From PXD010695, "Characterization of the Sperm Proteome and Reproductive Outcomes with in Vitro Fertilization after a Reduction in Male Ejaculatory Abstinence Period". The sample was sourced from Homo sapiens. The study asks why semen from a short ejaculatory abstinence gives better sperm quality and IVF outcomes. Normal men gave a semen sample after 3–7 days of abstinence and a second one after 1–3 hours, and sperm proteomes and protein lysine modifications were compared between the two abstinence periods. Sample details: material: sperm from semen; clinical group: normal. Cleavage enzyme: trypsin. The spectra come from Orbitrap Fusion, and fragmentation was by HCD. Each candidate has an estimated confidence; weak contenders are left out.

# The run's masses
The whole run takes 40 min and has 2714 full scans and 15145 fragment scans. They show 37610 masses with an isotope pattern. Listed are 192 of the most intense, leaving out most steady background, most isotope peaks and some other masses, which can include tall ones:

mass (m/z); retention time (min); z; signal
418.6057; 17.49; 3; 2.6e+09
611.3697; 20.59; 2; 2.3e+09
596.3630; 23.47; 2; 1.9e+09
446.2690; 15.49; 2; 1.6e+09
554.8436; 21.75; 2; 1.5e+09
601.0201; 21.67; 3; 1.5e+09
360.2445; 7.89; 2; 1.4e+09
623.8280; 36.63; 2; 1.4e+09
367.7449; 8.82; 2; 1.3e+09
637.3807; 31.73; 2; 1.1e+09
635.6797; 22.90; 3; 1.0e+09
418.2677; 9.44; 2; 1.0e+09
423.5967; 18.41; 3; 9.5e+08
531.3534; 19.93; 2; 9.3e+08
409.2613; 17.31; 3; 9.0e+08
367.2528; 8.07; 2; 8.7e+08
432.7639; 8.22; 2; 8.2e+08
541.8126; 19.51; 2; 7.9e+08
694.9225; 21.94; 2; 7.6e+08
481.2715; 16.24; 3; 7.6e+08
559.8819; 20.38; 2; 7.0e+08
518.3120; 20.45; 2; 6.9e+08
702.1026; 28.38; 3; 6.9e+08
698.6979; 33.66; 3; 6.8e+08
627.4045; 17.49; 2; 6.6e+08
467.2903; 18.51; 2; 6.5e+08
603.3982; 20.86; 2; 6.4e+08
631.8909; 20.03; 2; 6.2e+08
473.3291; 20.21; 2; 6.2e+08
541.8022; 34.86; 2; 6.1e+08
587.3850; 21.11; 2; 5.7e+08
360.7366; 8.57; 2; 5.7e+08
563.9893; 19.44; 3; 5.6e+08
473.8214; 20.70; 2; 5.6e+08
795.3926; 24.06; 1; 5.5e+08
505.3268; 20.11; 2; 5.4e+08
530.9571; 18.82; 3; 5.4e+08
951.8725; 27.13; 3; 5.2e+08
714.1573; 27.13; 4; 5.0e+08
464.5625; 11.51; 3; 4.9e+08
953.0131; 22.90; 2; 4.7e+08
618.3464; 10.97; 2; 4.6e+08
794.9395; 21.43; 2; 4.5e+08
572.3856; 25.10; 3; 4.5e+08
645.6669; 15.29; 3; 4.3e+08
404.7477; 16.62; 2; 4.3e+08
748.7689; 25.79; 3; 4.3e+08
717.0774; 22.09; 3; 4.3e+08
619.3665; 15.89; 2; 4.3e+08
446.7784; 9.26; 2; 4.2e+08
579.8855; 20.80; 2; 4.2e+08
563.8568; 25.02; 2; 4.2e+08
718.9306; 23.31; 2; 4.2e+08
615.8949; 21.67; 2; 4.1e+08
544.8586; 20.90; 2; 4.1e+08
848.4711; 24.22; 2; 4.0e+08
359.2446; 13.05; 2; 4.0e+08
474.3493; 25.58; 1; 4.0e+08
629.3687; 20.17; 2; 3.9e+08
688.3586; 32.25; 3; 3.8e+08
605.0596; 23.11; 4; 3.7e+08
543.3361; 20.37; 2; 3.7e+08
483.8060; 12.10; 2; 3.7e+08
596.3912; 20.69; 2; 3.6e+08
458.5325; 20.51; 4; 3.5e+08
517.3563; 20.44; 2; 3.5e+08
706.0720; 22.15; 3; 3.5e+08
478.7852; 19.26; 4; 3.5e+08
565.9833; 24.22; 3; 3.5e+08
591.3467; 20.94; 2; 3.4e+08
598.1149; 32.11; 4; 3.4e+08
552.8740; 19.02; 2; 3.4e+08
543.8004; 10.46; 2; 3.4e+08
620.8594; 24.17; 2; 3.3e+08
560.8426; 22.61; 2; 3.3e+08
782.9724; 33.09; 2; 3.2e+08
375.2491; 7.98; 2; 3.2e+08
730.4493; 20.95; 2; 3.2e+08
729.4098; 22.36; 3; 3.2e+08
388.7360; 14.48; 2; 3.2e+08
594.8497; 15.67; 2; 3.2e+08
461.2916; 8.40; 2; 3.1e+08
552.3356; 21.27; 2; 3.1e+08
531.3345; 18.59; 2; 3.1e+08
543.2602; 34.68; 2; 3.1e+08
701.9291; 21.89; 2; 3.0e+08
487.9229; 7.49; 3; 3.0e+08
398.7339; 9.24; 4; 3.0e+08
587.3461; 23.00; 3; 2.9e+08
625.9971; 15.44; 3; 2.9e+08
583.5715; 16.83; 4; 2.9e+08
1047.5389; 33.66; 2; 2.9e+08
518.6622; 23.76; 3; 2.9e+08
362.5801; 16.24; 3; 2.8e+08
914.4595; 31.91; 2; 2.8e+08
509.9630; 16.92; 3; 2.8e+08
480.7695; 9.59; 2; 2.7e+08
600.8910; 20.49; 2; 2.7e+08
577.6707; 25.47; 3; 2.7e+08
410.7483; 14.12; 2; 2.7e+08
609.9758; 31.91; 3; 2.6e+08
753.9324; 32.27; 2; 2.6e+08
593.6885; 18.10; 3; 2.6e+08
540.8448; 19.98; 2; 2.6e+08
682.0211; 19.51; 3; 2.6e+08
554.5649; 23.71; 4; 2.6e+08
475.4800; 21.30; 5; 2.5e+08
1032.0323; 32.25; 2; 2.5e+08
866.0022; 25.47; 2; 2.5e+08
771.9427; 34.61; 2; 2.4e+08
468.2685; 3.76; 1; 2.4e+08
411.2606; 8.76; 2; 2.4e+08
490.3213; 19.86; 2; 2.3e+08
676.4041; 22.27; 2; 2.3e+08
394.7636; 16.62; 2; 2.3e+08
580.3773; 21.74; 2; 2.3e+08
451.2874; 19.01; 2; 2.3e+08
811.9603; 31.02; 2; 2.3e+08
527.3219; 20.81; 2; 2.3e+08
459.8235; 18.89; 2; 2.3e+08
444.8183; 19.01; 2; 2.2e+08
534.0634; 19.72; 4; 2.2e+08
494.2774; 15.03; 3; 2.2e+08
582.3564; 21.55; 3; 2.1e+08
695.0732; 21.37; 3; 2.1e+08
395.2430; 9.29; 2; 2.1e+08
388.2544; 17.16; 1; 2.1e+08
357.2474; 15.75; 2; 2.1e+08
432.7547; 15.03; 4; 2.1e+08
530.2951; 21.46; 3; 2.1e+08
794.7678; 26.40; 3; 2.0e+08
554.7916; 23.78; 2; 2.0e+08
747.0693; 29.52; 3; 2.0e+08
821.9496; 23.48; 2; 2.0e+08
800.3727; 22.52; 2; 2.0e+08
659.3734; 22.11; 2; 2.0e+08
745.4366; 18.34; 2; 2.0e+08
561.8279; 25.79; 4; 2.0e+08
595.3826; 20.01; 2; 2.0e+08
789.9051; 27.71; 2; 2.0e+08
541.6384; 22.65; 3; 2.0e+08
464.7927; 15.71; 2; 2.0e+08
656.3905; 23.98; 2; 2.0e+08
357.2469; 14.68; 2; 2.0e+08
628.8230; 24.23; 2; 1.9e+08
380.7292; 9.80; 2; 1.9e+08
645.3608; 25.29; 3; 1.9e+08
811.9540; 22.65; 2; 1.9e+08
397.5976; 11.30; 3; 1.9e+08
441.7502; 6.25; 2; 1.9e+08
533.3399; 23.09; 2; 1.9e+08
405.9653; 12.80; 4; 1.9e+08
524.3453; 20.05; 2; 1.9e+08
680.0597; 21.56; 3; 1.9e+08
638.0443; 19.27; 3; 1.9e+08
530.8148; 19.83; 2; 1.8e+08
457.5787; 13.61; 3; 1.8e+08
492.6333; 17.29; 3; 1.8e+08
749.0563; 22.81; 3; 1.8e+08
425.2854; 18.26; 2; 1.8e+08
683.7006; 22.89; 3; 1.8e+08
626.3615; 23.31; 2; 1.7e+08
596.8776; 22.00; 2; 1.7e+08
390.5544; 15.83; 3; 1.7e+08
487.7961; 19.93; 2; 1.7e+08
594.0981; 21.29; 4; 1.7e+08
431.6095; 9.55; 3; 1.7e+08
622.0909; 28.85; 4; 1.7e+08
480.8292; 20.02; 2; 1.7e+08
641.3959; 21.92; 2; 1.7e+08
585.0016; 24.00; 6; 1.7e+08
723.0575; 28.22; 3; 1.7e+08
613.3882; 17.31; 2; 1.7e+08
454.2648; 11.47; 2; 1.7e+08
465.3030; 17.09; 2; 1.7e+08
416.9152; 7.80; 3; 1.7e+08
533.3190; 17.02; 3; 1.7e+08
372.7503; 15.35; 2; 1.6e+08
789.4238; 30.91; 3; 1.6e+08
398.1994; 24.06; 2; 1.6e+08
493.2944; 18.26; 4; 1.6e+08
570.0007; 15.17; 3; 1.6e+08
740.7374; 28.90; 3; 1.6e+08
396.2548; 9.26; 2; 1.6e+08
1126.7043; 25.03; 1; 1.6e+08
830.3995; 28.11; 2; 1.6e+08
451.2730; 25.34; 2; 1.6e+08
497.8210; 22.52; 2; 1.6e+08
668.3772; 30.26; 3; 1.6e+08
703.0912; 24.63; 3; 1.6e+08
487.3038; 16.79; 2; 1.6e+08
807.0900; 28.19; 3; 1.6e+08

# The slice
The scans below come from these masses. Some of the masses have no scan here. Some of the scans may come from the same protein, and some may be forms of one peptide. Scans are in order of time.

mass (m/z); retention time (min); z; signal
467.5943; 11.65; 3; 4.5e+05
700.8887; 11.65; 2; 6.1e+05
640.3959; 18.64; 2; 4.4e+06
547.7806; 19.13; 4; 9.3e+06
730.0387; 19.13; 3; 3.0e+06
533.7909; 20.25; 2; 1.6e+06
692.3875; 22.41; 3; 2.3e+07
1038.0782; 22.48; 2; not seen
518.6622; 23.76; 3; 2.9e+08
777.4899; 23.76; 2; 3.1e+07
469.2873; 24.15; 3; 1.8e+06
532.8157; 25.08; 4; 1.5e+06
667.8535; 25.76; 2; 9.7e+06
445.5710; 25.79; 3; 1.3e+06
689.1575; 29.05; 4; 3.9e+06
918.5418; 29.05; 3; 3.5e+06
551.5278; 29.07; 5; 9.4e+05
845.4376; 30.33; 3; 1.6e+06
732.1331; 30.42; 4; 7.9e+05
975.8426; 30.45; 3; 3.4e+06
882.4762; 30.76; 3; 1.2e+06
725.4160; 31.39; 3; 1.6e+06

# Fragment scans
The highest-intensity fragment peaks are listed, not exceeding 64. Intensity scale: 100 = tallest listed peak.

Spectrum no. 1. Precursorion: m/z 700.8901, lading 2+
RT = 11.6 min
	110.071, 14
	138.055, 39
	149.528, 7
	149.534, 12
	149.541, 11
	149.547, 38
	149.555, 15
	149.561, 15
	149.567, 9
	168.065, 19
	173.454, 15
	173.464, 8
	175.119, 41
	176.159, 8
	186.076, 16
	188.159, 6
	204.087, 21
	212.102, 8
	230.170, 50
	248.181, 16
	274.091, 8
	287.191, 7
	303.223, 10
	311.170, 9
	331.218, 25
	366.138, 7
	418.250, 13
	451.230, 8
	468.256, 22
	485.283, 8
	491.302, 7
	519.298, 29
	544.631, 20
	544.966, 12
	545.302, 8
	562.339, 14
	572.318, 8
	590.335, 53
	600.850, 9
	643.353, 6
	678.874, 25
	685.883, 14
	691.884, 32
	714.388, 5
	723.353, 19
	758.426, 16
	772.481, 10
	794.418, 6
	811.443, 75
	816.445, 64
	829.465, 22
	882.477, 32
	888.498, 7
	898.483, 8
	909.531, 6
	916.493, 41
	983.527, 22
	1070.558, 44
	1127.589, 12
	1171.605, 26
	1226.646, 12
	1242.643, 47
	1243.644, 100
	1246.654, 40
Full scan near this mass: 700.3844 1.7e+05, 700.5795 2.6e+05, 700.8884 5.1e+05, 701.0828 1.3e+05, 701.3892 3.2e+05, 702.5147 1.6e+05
Fragment assignments: 175.119 y1+ | 212.102 int. PN | 230.170 whole tag | 303.223 a1+ | 311.170 int. PNV | 331.218 b1+ | 418.250 b2+ | 468.256 y4-NH3+ | 485.283 y4+ | 491.302 a3+ | 519.298 b3+ | 562.339 a4+ | 572.318 y5+ | 590.335 b4+ | 643.353 y6+ | 691.884 precursor-H2O++ | 714.388 y7+ | 758.426 b6+ | 794.418 y8-NH3+ | 811.443 y8+ | 829.465 b7+ | 882.477 y9+ | 888.498 a8+ | 898.483 b8-H2O+ | 916.493 b8+ | 983.527 y10+ | 1070.558 y11+ | 1127.589 b10+
Proposed peptides:
#1 (+229.16)-TSTAPAASPNVR	high, 99%

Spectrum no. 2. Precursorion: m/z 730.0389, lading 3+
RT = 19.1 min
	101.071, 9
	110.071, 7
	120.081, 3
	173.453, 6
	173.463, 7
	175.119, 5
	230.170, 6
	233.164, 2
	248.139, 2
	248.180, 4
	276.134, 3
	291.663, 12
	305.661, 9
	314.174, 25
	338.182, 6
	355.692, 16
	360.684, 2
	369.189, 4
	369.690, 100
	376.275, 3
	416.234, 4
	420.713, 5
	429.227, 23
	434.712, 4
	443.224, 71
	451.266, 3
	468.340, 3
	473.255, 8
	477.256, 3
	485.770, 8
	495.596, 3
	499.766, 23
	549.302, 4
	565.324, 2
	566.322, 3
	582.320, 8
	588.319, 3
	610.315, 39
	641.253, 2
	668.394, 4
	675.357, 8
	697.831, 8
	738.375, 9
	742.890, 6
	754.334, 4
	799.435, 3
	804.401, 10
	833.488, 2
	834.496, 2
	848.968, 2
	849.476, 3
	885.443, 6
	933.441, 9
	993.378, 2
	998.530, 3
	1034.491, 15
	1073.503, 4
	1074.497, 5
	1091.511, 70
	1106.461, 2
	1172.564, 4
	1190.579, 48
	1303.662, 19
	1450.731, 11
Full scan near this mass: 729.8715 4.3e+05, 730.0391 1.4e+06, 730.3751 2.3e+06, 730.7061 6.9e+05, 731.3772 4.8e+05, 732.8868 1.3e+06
Fragment assignments: 101.071 Imm-Q | 110.071 Imm-H | 120.081 Imm-F | 175.119 y1+ | 230.170 whole tag | 248.139 int. QF-CO | 276.134 int. QF | 305.661 b4++ | 338.182 y2+ | 360.684 b5-H2O++ | 369.690 b5++ | 416.234 b2+ | 434.712 b6-NH3++ | 443.224 b6++ | 451.266 y3+ | 473.255 b3+ | 499.766 b7++ | 549.302 b8++ | 582.320 a4+ | 588.319 y4+ | 610.315 b4+ | 675.357 y5+ | 738.375 b5+ | 804.401 y6+ | 885.443 b6+ | 933.441 y7+ | 998.530 b7+ | 1034.491 y8+ | 1073.503 y9-H2O+ | 1074.497 y9-H2O+ iso1 | 1091.511 y9+ | 1172.564 y10-H2O+ | 1190.579 y10+ | 1303.662 y11+ | 1450.731 y12+
Proposed peptides:
#1 (+229.16)-GEGHQFLVGTEESHIYR	high, 99%

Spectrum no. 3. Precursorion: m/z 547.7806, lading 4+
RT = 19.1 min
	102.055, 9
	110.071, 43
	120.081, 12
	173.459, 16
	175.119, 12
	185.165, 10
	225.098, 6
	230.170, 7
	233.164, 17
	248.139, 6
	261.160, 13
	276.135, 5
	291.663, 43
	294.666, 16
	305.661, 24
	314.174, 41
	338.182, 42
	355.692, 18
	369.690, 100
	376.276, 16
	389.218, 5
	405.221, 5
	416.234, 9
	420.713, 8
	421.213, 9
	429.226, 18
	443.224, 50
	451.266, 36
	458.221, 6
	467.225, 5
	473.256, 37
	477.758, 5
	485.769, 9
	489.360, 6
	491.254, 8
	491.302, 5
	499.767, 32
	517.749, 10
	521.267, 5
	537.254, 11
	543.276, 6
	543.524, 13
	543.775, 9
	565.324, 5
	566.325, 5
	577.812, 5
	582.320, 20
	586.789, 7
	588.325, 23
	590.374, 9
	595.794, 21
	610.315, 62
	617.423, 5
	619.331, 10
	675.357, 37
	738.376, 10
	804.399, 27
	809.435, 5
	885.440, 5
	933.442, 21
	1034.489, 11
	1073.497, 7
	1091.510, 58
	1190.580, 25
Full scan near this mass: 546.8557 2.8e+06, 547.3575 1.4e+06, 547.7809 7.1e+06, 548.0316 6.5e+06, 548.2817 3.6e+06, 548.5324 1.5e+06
The same neutral mass as scan 2, at another charge and at about the same time. The peaks in common include scan 2's y3+, y4+, y5+, y6+, y7+, y8+, y9+ and y10+.
Fragment assignments: 102.055 Imm-E | 110.071 Imm-H | 120.081 Imm-F | 175.119 y1+ | 225.098 int. SH | 230.170 whole tag | 233.164 int. FL-CO | 248.139 int. QF-CO | 261.160 int. FL | 276.135 int. QF | 294.666 y4++ | 305.661 b4++ | 338.182 y2+ | 369.690 b5++ | 389.218 int. QFL | 416.234 b2+ | 443.224 b6++ | 451.266 y3+ | 458.221 y7-H2O++ | 467.225 y7++ | 473.256 b3+ | 491.254 b7-NH3++ | 499.767 b7++ | 517.749 y8++ | 537.254 y9-H2O++ | 543.276 precursor-H2O++++ | 543.524 precursor-NH3++++ | 543.775 precursor-NH3++++ iso1 | 577.812 b9++ | 582.320 a4+ | 586.789 y10-H2O++ | 588.325 y4+ | 595.794 y10++ | 610.315 b4+ | 619.331 b10-H2O++ | 675.357 y5+ | 738.376 b5+ | 804.399 y6+ | 885.440 b6+ | 933.442 y7+ | 1034.489 y8+ | 1073.497 y9-H2O+ | 1091.510 y9+ | 1190.580 y10+
Proposed peptides:
#1 (+229.16)-GEGHQFLVGTEESHIYR	high, 99%

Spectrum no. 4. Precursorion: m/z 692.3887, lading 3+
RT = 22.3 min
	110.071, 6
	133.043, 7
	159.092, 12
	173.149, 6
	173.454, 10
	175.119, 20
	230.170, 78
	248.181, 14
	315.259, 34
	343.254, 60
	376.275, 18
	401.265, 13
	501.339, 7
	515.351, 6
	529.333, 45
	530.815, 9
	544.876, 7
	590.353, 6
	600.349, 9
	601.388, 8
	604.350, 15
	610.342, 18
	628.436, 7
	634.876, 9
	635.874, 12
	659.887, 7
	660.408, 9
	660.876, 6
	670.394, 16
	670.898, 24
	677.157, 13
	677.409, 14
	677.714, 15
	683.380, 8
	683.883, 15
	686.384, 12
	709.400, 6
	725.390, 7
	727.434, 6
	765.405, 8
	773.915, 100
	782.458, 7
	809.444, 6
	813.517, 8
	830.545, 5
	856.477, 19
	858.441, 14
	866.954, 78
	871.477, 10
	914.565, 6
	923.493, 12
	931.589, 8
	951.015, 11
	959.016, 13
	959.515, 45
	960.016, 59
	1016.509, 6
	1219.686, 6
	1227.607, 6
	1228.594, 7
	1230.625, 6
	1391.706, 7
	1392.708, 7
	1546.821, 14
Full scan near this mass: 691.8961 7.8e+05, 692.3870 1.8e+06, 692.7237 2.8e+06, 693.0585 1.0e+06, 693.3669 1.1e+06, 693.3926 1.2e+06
Fragment assignments: 133.043 Imm-C(cam) | 159.092 Imm-W | 175.119 y1+ | 230.170 whole tag | 315.259 a1+ | 343.254 b1+ | 501.339 a2+ | 515.351 y2-NH3+ | 529.333 b2+ | 610.342 y8++ | 628.436 y3-NH3+ | 686.384 precursor-H2O+++ | 725.390 y10++ | 727.434 b4+ | 765.405 y11-NH3++ | 773.915 y11++ | 813.517 y5-NH3+ | 830.545 y5+ | 856.477 b5+ | 858.441 y12-NH3++ | 866.954 y12++ | 914.565 y6-NH3+ | 931.589 y6+ | 951.015 b12++ | 1016.509 b6+ | 1219.686 y8+ | 1227.607 b8-H2O+ | 1228.594 b8-NH3+ | 1546.821 y11+
Proposed peptides:
#1 (+229.16)-IWPTEC(+57.02)QTGQLK(+229.16)R	high, 99%

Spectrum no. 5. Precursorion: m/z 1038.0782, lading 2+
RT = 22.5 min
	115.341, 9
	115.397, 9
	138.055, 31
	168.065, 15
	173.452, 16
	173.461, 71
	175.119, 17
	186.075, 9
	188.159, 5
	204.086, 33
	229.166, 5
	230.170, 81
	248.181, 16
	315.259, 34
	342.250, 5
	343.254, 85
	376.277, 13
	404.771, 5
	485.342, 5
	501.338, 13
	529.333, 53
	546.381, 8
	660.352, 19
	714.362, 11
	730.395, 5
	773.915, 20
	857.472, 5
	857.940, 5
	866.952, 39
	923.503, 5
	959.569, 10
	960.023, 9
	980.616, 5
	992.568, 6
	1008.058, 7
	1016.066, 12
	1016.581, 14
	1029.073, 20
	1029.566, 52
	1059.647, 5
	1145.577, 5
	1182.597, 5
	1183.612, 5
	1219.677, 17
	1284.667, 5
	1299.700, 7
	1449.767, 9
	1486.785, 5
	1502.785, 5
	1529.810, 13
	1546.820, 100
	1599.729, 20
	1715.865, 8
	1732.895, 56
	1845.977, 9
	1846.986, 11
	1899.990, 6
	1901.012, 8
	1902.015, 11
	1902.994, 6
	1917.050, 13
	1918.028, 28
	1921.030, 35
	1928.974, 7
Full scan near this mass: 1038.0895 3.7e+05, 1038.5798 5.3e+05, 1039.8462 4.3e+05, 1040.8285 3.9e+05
The same neutral mass as scan 4, at another charge and at about the same time. The peaks in common include that scan's b1+, b2+, y1+, y8+, y11+, y11++ and y12++.
Fragment assignments: 175.119 y1+ | 230.170 whole tag | 315.259 a1+ | 343.254 b1+ | 501.338 a2+ | 529.333 b2+ | 773.915 y11++ | 857.940 y12-H2O++ | 866.952 y12++ | 1029.073 precursor-H2O++ | 1029.566 precursor-NH3++ | 1059.647 y7+ | 1219.677 y8+ | 1449.767 y10+ | 1546.820 y11+ | 1715.865 y12-NH3+ | 1732.895 y12+
Proposed peptides:
#1 (+229.16)-IWPTEC(+57.02)QTGQLK(+229.16)R	high, 99%

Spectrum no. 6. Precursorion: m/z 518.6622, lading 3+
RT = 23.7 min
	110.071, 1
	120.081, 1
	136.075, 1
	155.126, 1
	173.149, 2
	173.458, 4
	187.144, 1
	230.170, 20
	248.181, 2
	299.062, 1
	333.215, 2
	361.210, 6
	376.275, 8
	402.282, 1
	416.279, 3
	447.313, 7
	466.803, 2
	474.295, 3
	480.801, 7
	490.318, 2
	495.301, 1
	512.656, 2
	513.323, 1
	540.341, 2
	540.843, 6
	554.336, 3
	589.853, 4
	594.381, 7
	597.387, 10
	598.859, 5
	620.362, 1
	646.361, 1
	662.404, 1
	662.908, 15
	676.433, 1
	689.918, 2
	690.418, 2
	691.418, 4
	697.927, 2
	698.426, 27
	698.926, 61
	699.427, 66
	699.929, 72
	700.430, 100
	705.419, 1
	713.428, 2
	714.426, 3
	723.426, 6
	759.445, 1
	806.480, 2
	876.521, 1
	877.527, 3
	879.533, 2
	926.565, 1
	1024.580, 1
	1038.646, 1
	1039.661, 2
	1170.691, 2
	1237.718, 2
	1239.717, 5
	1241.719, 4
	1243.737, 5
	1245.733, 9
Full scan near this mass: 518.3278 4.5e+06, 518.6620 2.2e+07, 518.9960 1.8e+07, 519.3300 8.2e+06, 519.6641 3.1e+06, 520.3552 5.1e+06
Fragment assignments: 120.081 Imm-F | 230.170 whole tag | 333.215 a1+ | 361.210 b1+ | 376.275 y1+ | 416.279 b3++ | 447.313 y2+ | 474.295 b2+ | 480.801 b4++ | 512.656 precursor-H2O+++ | 540.843 y5++ | 554.336 b5++ | 589.853 b6++ | 594.381 y3+ | 597.387 y6++ | 705.419 y4-H2O+ | 723.426 y4+
Proposed peptides:
#1 (+229.16)-MLK(+229.16)EFAK(+229.16)	fairly high, 90%

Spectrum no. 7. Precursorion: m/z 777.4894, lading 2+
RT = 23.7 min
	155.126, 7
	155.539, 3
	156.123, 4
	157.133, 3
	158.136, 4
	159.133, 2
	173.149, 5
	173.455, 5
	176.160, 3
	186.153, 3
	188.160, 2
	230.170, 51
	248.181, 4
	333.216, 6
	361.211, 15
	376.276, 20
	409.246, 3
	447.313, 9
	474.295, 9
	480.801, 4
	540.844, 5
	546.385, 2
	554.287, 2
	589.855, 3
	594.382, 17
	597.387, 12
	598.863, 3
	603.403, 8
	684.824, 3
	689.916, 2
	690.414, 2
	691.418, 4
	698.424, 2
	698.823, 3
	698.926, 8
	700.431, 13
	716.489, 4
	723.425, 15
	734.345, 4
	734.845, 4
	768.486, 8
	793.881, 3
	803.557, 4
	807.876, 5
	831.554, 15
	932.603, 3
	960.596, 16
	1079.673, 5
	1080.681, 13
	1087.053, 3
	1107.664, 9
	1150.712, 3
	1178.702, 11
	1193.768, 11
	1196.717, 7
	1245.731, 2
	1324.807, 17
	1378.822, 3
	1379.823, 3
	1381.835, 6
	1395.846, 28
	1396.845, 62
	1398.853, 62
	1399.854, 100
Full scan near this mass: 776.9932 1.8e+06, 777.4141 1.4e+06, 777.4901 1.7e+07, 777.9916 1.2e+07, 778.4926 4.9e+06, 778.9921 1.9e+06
Same neutral mass as scan 6, in a different charge state and at about the same time. Recurring here: that scan's b4++, b6++, y1+, y2+, y3+, y4+, y5++ and y6++.
Fragment assignments: 230.170 whole tag | 333.216 a1+ | 361.211 b1+ | 376.276 y1+ | 447.313 y2+ | 474.295 b2+ | 480.801 b4++ | 540.844 y5++ | 589.855 b6++ | 594.382 y3+ | 597.387 y6++ | 723.425 y4+ | 768.486 precursor-H2O++ | 803.557 a3+ | 831.554 b3+ | 932.603 a4+ | 960.596 b4+ | 1079.673 a5+ | 1080.681 y5+ | 1107.664 b5+ | 1150.712 a6+ | 1178.702 b6+ | 1193.768 y6+
Proposed peptides:
#1 (+229.16)-MLK(+229.16)EFAK(+229.16)	high, 99%

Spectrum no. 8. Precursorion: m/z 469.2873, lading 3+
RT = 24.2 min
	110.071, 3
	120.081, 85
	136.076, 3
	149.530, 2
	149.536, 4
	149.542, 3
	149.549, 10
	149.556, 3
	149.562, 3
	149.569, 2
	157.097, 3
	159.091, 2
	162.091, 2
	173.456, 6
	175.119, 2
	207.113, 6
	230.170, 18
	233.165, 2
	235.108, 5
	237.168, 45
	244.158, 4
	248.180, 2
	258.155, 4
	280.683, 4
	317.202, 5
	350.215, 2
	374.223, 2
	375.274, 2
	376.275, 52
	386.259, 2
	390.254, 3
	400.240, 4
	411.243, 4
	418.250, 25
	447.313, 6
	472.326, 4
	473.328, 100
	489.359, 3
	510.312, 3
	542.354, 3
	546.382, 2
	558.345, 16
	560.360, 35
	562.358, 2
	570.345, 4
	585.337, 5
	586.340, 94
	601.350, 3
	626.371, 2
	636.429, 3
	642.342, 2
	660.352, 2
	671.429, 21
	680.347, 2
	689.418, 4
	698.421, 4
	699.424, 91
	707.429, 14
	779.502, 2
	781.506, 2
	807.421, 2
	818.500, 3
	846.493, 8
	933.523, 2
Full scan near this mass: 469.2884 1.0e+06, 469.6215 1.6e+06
Fragment assignments: 120.081 Imm-F | 207.113 int. FS-CO | 230.170 whole tag | 235.108 int. FS | 237.168 y2++ | 280.683 y3++ | 317.202 b1+ | 376.275 y1+ | 390.254 a2+ | 400.240 b2-H2O+ | 418.250 b2+ | 473.328 y2+ | 542.354 y3-H2O+ | 558.345 a4+ | 560.360 y3+ | 586.340 b4+ | 671.429 a5+ | 689.418 y4-H2O+ | 699.424 b5+ | 707.429 y4+ | 818.500 a6+ | 846.493 b6+ | 933.523 b7+
Proposed peptides:
#1 (+229.16)-STPALFSPK(+229.16)	high, 99%

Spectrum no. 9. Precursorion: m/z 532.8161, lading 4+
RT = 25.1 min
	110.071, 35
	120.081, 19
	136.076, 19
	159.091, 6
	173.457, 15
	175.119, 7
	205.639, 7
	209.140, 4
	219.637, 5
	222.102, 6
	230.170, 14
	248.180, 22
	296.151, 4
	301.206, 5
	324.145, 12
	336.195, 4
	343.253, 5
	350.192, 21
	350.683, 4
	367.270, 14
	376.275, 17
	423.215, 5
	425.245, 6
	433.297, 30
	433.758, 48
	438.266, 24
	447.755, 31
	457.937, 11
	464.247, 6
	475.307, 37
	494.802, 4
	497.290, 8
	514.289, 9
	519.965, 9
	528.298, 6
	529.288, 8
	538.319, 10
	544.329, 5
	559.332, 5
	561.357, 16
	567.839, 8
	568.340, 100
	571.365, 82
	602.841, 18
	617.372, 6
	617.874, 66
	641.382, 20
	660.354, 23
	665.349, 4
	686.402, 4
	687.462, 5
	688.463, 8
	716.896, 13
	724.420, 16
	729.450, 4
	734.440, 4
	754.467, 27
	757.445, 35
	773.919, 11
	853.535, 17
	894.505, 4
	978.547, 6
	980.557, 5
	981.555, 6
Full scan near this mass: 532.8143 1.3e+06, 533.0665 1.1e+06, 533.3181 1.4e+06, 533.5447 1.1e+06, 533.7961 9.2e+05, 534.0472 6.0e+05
Fragment assignments: 110.071 Imm-H | 159.091 Imm-W | 230.170 whole tag | 296.151 int. WH-CO | 324.145 int. WH | 343.253 b1+ | 367.270 y2++ | 376.275 y1+ | 423.215 int. WHV | 447.755 b5++ | 457.937 y8+++ | 475.307 y4++ | 497.290 b6++ | 519.965 y9+++ | 559.332 y6-H2O++ | 568.340 y6++ | 571.365 b3+ | 617.874 y7++ | 686.402 y8++ | 729.450 a4+ | 757.445 b4+ | 894.505 b5+
Proposed peptides:
#1 (+229.16)-ILDWHVAN(+0.98)TDK(+229.16)K(+229.16)	high, 98%

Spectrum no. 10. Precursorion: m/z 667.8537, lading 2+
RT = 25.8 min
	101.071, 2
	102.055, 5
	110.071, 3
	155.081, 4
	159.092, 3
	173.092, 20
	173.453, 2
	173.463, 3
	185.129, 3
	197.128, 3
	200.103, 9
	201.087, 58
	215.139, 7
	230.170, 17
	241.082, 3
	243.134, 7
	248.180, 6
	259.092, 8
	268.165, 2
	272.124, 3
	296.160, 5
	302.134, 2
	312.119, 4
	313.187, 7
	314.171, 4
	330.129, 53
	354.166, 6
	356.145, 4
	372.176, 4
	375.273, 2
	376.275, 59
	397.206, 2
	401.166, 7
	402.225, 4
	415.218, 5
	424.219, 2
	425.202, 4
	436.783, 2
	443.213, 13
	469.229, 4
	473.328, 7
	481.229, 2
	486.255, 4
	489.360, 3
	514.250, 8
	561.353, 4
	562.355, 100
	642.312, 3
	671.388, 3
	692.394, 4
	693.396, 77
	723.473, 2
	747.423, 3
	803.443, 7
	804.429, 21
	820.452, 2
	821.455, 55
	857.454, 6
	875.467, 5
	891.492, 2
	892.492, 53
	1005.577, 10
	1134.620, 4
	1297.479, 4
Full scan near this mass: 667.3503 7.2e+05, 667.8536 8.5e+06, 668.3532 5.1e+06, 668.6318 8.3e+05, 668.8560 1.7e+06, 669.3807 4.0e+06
Fragment assignments: 101.071 Imm-Q | 102.055 Imm-E | 159.092 Imm-W | 173.092 a2+ | 185.129 int. LA | 200.103 int. AQ | 201.087 b2+ | 215.139 int. EL-CO | 230.170 whole tag | 241.082 int. EE-H2O | 243.134 int. EL | 259.092 int. EE | 296.160 int. ELA-H2O | 302.134 a3+ | 312.119 b3-H2O+ | 313.187 int. LAQ | 314.171 int. ELA | 330.129 b3+ | 354.166 int. EEL-H2O | 372.176 int. EEL | 376.275 y1+ | 415.218 a4+ | 425.202 b4-H2O+ | 443.213 b4+ | 486.255 a5+ | 514.250 b5+ | 562.355 y2+ | 642.312 b6+ | 693.396 y3+ | 803.443 y4-H2O+ | 804.429 y4-NH3+ | 821.455 y4+ | 875.467 y5-NH3+ | 892.492 y5+ | 1005.577 y6+ | 1134.620 y7+
Proposed peptides:
#1 AEELAQMWK(+229.16)	high, 99%

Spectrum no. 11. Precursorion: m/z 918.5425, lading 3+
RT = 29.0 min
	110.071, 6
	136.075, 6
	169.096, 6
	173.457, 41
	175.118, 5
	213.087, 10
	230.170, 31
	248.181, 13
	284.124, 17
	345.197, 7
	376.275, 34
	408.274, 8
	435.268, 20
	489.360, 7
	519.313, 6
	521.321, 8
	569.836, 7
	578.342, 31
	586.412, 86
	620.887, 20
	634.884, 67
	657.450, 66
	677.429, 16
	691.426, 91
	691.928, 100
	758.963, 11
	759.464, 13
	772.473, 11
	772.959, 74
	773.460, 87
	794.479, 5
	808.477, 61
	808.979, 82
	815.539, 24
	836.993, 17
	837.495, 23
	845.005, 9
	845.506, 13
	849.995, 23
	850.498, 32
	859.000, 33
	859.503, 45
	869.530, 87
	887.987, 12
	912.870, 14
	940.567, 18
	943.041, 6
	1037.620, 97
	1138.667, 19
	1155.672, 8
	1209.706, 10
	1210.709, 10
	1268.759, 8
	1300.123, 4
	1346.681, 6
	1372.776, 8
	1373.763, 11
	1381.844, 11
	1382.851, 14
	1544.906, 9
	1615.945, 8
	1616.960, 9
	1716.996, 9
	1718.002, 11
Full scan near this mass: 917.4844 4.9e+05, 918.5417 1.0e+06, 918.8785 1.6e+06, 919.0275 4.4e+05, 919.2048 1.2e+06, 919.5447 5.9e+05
Fragment assignments: 136.075 Imm-Y | 169.096 int. PA | 213.087 int. PD | 230.170 whole tag | 284.124 int. APD | 345.197 b1+ | 376.275 y1+ | 408.274 b3++ | 435.268 y6++ | 489.360 y2+ | 519.313 y8++ | 521.321 b5++ | 569.836 y9++ | 578.342 b6++ | 586.412 y3+ | 634.884 b7++ | 657.450 y4+ | 691.426 b8++ | 691.928 b8++ iso1 | 772.473 y5+ | 772.959 b9++ | 773.460 b9++ iso1 | 808.477 b10++ | 808.979 b10++ iso1 | 815.539 b3+ | 849.995 b11-H2O++ | 850.498 b11-H2O++ iso1 | 859.000 b11++ | 859.503 b11++ iso1 | 869.530 y6+ | 912.870 precursor-NH3+++ | 940.567 y7+ | 943.041 b13++ | 1037.620 y8+ | 1138.667 y9+ | 1155.672 b6+ | 1209.706 y10+ | 1210.709 y10+ iso1 | 1268.759 b7+ | 1372.776 y11+ | 1381.844 b8+ | 1382.851 b8+ iso1 | 1544.906 b9+ | 1615.945 b10+ | 1616.960 b10+ iso1 | 1716.996 b11+ | 1718.002 b11+ iso1
Proposed peptides:
#1 (+229.16)-DLK(+229.16)PENLLYATPAPDAPLK(+229.16)	high, 99%

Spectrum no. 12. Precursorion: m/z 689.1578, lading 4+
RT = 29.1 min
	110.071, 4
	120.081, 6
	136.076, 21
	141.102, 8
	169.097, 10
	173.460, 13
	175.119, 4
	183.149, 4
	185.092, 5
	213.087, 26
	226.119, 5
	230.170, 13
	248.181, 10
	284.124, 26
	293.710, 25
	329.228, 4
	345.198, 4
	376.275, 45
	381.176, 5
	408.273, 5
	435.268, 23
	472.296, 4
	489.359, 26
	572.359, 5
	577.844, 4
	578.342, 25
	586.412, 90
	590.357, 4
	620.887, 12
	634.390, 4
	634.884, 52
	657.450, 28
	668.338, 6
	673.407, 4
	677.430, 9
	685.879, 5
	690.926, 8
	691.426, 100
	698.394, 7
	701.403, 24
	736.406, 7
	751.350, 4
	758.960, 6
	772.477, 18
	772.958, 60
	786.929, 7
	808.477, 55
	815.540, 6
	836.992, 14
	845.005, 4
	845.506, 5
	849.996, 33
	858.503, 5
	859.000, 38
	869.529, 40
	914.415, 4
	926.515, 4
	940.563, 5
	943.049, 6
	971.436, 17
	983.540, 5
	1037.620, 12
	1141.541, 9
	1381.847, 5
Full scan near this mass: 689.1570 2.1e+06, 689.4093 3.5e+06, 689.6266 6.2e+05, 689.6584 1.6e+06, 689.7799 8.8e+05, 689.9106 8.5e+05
Same neutral mass as scan 11, at another charge and at about the same time. Recurring here: scan 11's y2+, y3+, y4+, y5+, y6+, y6++, y7+ and y8+.
Fragment assignments: 136.076 Imm-Y | 141.102 int. PA-CO | 169.097 int. PA | 185.092 int. PD-CO | 213.087 int. PD | 230.170 whole tag | 284.124 int. APD | 293.710 y3++ | 329.228 y4++ | 345.198 b1+ | 376.275 y1+ | 381.176 int. PAPD | 408.273 b3++ | 435.268 y6++ | 489.359 y2+ | 578.342 b6++ | 586.412 y3+ | 634.884 b7++ | 657.450 y4+ | 691.426 b8++ | 772.477 y5+ | 772.958 b9++ | 808.477 b10++ | 815.540 b3+ | 849.996 b11-H2O++ | 859.000 b11++ | 869.529 y6+ | 940.563 y7+ | 943.049 b13++ | 1037.620 y8+ | 1381.847 b8+
Proposed peptides:
#1 (+229.16)-DLK(+229.16)PENLLYATPAPDAPLK(+229.16)	high, 99%

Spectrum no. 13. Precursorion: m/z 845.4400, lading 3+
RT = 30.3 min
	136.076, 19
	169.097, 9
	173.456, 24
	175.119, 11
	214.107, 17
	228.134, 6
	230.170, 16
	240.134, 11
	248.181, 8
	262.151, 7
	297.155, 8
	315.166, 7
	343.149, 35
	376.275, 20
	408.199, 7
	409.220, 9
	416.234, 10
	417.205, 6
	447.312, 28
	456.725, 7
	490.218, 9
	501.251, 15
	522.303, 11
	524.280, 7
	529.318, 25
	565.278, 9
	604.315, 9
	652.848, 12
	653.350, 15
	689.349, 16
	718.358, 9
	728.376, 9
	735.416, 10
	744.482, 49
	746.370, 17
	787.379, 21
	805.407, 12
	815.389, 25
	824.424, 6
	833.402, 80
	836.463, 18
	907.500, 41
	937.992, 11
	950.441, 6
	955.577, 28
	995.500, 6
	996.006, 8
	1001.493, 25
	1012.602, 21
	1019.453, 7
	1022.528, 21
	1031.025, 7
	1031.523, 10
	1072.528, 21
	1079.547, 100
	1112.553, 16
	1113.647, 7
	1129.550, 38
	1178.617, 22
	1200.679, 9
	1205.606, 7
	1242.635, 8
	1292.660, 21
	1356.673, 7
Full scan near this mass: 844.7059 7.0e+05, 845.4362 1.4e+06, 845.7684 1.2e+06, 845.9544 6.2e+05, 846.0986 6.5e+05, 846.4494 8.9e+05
Fragment assignments: 169.097 int. PA | 175.119 y1+ | 228.134 int. LN | 230.170 whole tag | 240.134 int. PAA | 262.151 y2+ | 297.155 int. PAAG | 315.166 int. TNV | 409.220 y3+ | 416.234 b2+ | 522.303 y4+ | 524.280 int. PAAGLN | 529.318 b3+ | 689.349 b4+ | 735.416 y6+ | 746.370 b5+ | 805.407 a6+ | 815.389 b6-H2O+ | 833.402 b6+ | 836.463 y7+ | 907.500 y8+ | 1001.493 b8+ | 1022.528 y9+ | 1072.528 b9+ | 1079.547 y10+ | 1129.550 b10+ | 1178.617 y11+ | 1242.635 b11+ | 1292.660 y12+ | 1356.673 b12+
Proposed peptides:
#1 (+229.16)-DAIC(+57.02)GSPAAGLNVGN(+0.98)ATNVIFSR	fairly high, 90%

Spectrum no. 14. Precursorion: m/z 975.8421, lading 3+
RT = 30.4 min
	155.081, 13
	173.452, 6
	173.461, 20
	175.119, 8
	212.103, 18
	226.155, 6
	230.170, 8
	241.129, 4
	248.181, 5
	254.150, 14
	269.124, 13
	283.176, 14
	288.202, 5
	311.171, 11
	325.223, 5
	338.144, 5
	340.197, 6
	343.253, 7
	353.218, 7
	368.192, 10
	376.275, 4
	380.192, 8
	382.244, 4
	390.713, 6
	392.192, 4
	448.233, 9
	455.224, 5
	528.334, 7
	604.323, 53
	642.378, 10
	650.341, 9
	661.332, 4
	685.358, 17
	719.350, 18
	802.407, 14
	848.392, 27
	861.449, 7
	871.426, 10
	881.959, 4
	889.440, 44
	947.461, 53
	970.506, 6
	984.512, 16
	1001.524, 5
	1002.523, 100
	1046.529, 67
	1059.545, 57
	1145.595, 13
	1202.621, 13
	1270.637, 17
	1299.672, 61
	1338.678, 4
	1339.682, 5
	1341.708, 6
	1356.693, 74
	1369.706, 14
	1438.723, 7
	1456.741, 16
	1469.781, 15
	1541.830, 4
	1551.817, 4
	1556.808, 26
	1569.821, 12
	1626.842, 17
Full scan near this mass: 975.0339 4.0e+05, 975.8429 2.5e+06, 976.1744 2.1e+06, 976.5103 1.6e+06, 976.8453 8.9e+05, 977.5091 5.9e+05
Fragment assignments: 155.081 int. GP | 175.119 y1+ | 212.103 int. PN | 230.170 whole tag | 254.150 int. PGV | 269.124 int. GPN | 288.202 y2+ | 311.171 int. PNV | 343.253 b1+ | 353.218 int. PGVV | 368.192 int. GPNV | 448.233 y3+ | 528.334 b3+ | 604.323 y5+ | 642.378 b4+ | 650.341 y12++ | 719.350 y6+ | 802.407 b5+ | 848.392 y7+ | 861.449 a6+ | 871.426 b6-H2O+ | 889.440 b6+ | 947.461 y8+ | 984.512 b7-H2O+ | 1002.523 b7+ | 1046.529 y9+ | 1059.545 b8+ | 1145.595 y10+ | 1202.621 y11+ | 1270.637 b10+ | 1299.672 y12+ | 1338.678 y13-H2O+ | 1339.682 y13-H2O+ iso1 | 1341.708 a11+ | 1356.693 y13+ | 1369.706 b11+ | 1438.723 b12-H2O+ | 1456.741 b12+ | 1469.781 y14+ | 1541.830 a13+ | 1551.817 b13-H2O+ | 1556.808 y15+ | 1569.821 b13+ | 1626.842 b14+
Proposed peptides:
#1 (+229.16)-IGQNC(+57.02)SIGPNVSLGPGVVVEDGVC(+57.02)IR	high, 99%

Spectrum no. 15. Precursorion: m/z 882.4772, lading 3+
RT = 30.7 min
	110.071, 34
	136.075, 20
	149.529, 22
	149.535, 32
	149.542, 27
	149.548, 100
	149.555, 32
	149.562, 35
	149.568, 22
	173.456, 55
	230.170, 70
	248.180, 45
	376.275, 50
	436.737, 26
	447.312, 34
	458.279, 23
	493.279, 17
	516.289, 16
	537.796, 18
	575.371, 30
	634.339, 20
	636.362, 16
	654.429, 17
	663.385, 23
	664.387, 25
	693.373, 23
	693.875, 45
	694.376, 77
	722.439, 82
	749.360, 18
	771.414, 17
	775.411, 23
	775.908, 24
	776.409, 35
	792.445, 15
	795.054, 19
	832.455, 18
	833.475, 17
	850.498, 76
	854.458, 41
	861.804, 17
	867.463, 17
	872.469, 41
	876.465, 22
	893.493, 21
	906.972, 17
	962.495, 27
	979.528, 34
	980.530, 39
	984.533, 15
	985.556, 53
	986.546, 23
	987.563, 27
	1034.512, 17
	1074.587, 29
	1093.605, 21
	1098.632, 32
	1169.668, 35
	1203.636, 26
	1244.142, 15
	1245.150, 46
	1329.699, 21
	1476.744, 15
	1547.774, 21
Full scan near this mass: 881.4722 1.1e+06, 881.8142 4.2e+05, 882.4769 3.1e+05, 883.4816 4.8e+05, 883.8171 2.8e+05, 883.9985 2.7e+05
Fragment assignments: 110.071 Imm-H | 230.170 whole tag | 376.275 y1+ | 447.312 y2+ | 458.279 b2+ | 537.796 y7++ | 575.371 y3+ | 722.439 y4+ | 771.414 b5+ | 833.475 y5-NH3+ | 850.498 y5+ | 854.458 b6-H2O+ | 872.469 b6+ | 876.465 precursor-H2O+++ | 962.495 b15++ | 985.556 b7+ | 987.563 y6+ | 1074.587 y7+ | 1098.632 b8+ | 1169.668 b9+ | 1203.636 y8+ | 1329.699 b10+ | 1476.744 y10+ | 1547.774 y11+
Proposed peptides:
#1 (+229.16)-IDGQQTIIAC(+57.02)IESHQFQAK(+229.16)	high, 99%

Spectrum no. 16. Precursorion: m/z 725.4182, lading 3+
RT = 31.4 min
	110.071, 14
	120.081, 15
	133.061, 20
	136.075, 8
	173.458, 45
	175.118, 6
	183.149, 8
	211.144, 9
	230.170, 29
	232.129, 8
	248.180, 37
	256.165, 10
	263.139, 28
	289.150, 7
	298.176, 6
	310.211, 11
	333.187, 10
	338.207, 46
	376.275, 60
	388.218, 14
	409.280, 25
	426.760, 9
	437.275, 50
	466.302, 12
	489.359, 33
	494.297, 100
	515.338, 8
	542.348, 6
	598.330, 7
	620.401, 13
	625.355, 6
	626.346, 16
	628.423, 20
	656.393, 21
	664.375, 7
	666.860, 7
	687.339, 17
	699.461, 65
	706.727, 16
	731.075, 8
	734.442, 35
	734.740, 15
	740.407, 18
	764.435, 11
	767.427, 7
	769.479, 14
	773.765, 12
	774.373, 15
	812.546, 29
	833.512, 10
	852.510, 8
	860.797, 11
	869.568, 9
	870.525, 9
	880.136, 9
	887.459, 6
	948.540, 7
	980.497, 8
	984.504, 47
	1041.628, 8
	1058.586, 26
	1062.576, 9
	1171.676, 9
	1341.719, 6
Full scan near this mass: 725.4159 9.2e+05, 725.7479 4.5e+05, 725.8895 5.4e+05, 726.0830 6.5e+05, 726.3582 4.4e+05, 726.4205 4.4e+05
Fragment assignments: 230.170 whole tag | 376.275 y1+ | 489.359 y2+ | 515.338 b3+ | 620.401 y3+ | 628.423 b4+ | 699.461 b5+ | 734.442 y4+ | 812.546 b6+ | 833.512 y5+ | 869.568 b7+ | 948.540 y6+ | 1041.628 b9+ | 1062.576 y7+ | 1341.719 b12+
Proposed peptides:
#1 (+229.16)-AITLAIGDGANDVNMIK(+229.16)	fairly high, 90%

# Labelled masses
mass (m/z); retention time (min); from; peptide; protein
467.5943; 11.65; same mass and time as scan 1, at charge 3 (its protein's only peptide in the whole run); (+229.16)-TSTAPAASPNVR; PC (rests on one peptide)
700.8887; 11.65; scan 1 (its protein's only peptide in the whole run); (+229.16)-TSTAPAASPNVR; PC (rests on one peptide)
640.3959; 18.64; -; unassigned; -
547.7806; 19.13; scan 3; (+229.16)-GEGHQFLVGTEESHIYR; CFAP52
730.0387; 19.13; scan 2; (+229.16)-GEGHQFLVGTEESHIYR; CFAP52
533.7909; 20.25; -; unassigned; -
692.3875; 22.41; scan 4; (+229.16)-IWPTEC(+57.02)QTGQLK(+229.16)R; CFAP52
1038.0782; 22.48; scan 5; (+229.16)-IWPTEC(+57.02)QTGQLK(+229.16)R; CFAP52
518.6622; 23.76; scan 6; (+229.16)-MLK(+229.16)EFAK(+229.16); ROPN1B (or a close relative)
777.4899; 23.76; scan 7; (+229.16)-MLK(+229.16)EFAK(+229.16); ROPN1B (or a close relative)
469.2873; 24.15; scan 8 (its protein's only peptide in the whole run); (+229.16)-STPALFSPK(+229.16); BCL2L14 (rests on one peptide)
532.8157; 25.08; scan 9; (+229.16)-ILDWHVAN(+0.98)TDK(+229.16)K(+229.16); TALDO1
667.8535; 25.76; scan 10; AEELAQMWK(+229.16); ROPN1B (or a close relative)
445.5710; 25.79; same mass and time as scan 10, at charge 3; AEELAQMWK(+229.16); ROPN1B (or a close relative)
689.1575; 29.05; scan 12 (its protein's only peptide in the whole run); (+229.16)-DLK(+229.16)PENLLYATPAPDAPLK(+229.16); CAMK4 (rests on one peptide)
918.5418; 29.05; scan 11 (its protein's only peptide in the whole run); (+229.16)-DLK(+229.16)PENLLYATPAPDAPLK(+229.16); CAMK4 (rests on one peptide)
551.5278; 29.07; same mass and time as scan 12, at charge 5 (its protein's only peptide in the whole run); (+229.16)-DLK(+229.16)PENLLYATPAPDAPLK(+229.16); CAMK4 (rests on one peptide)
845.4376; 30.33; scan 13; (+229.16)-DAIC(+57.02)GSPAAGLNVGN(+0.98)ATNVIFSR; CFAP52
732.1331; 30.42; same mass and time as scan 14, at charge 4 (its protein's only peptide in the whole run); (+229.16)-IGQNC(+57.02)SIGPNVSLGPGVVVEDGVC(+57.02)IR; GMPPB (rests on one peptide)
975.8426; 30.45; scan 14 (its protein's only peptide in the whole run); (+229.16)-IGQNC(+57.02)SIGPNVSLGPGVVVEDGVC(+57.02)IR; GMPPB (rests on one peptide)
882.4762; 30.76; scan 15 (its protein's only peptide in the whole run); (+229.16)-IDGQQTIIAC(+57.02)IESHQFQAK(+229.16); CAPZA2 (rests on one peptide)
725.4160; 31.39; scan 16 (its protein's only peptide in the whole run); (+229.16)-AITLAIGDGANDVNMIK(+229.16); ATP8B1 (rests on one peptide)

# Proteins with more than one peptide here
- Scans 2, 3, 4, 5 and 13: 3 peptides of Cilia- and flagella-associated protein 52 (CFAP52, Q8N1V2). These scans cover residues 146-168, 194-206 and 300-316 of its 620 residues.
- Scans 6, 7 and 10: 2 peptides of Ropporin-1B (ROPN1B, Q9BZX4). These scans cover residues 17-23 and 87-95 of its 212 residues. Each could also come from a close relative.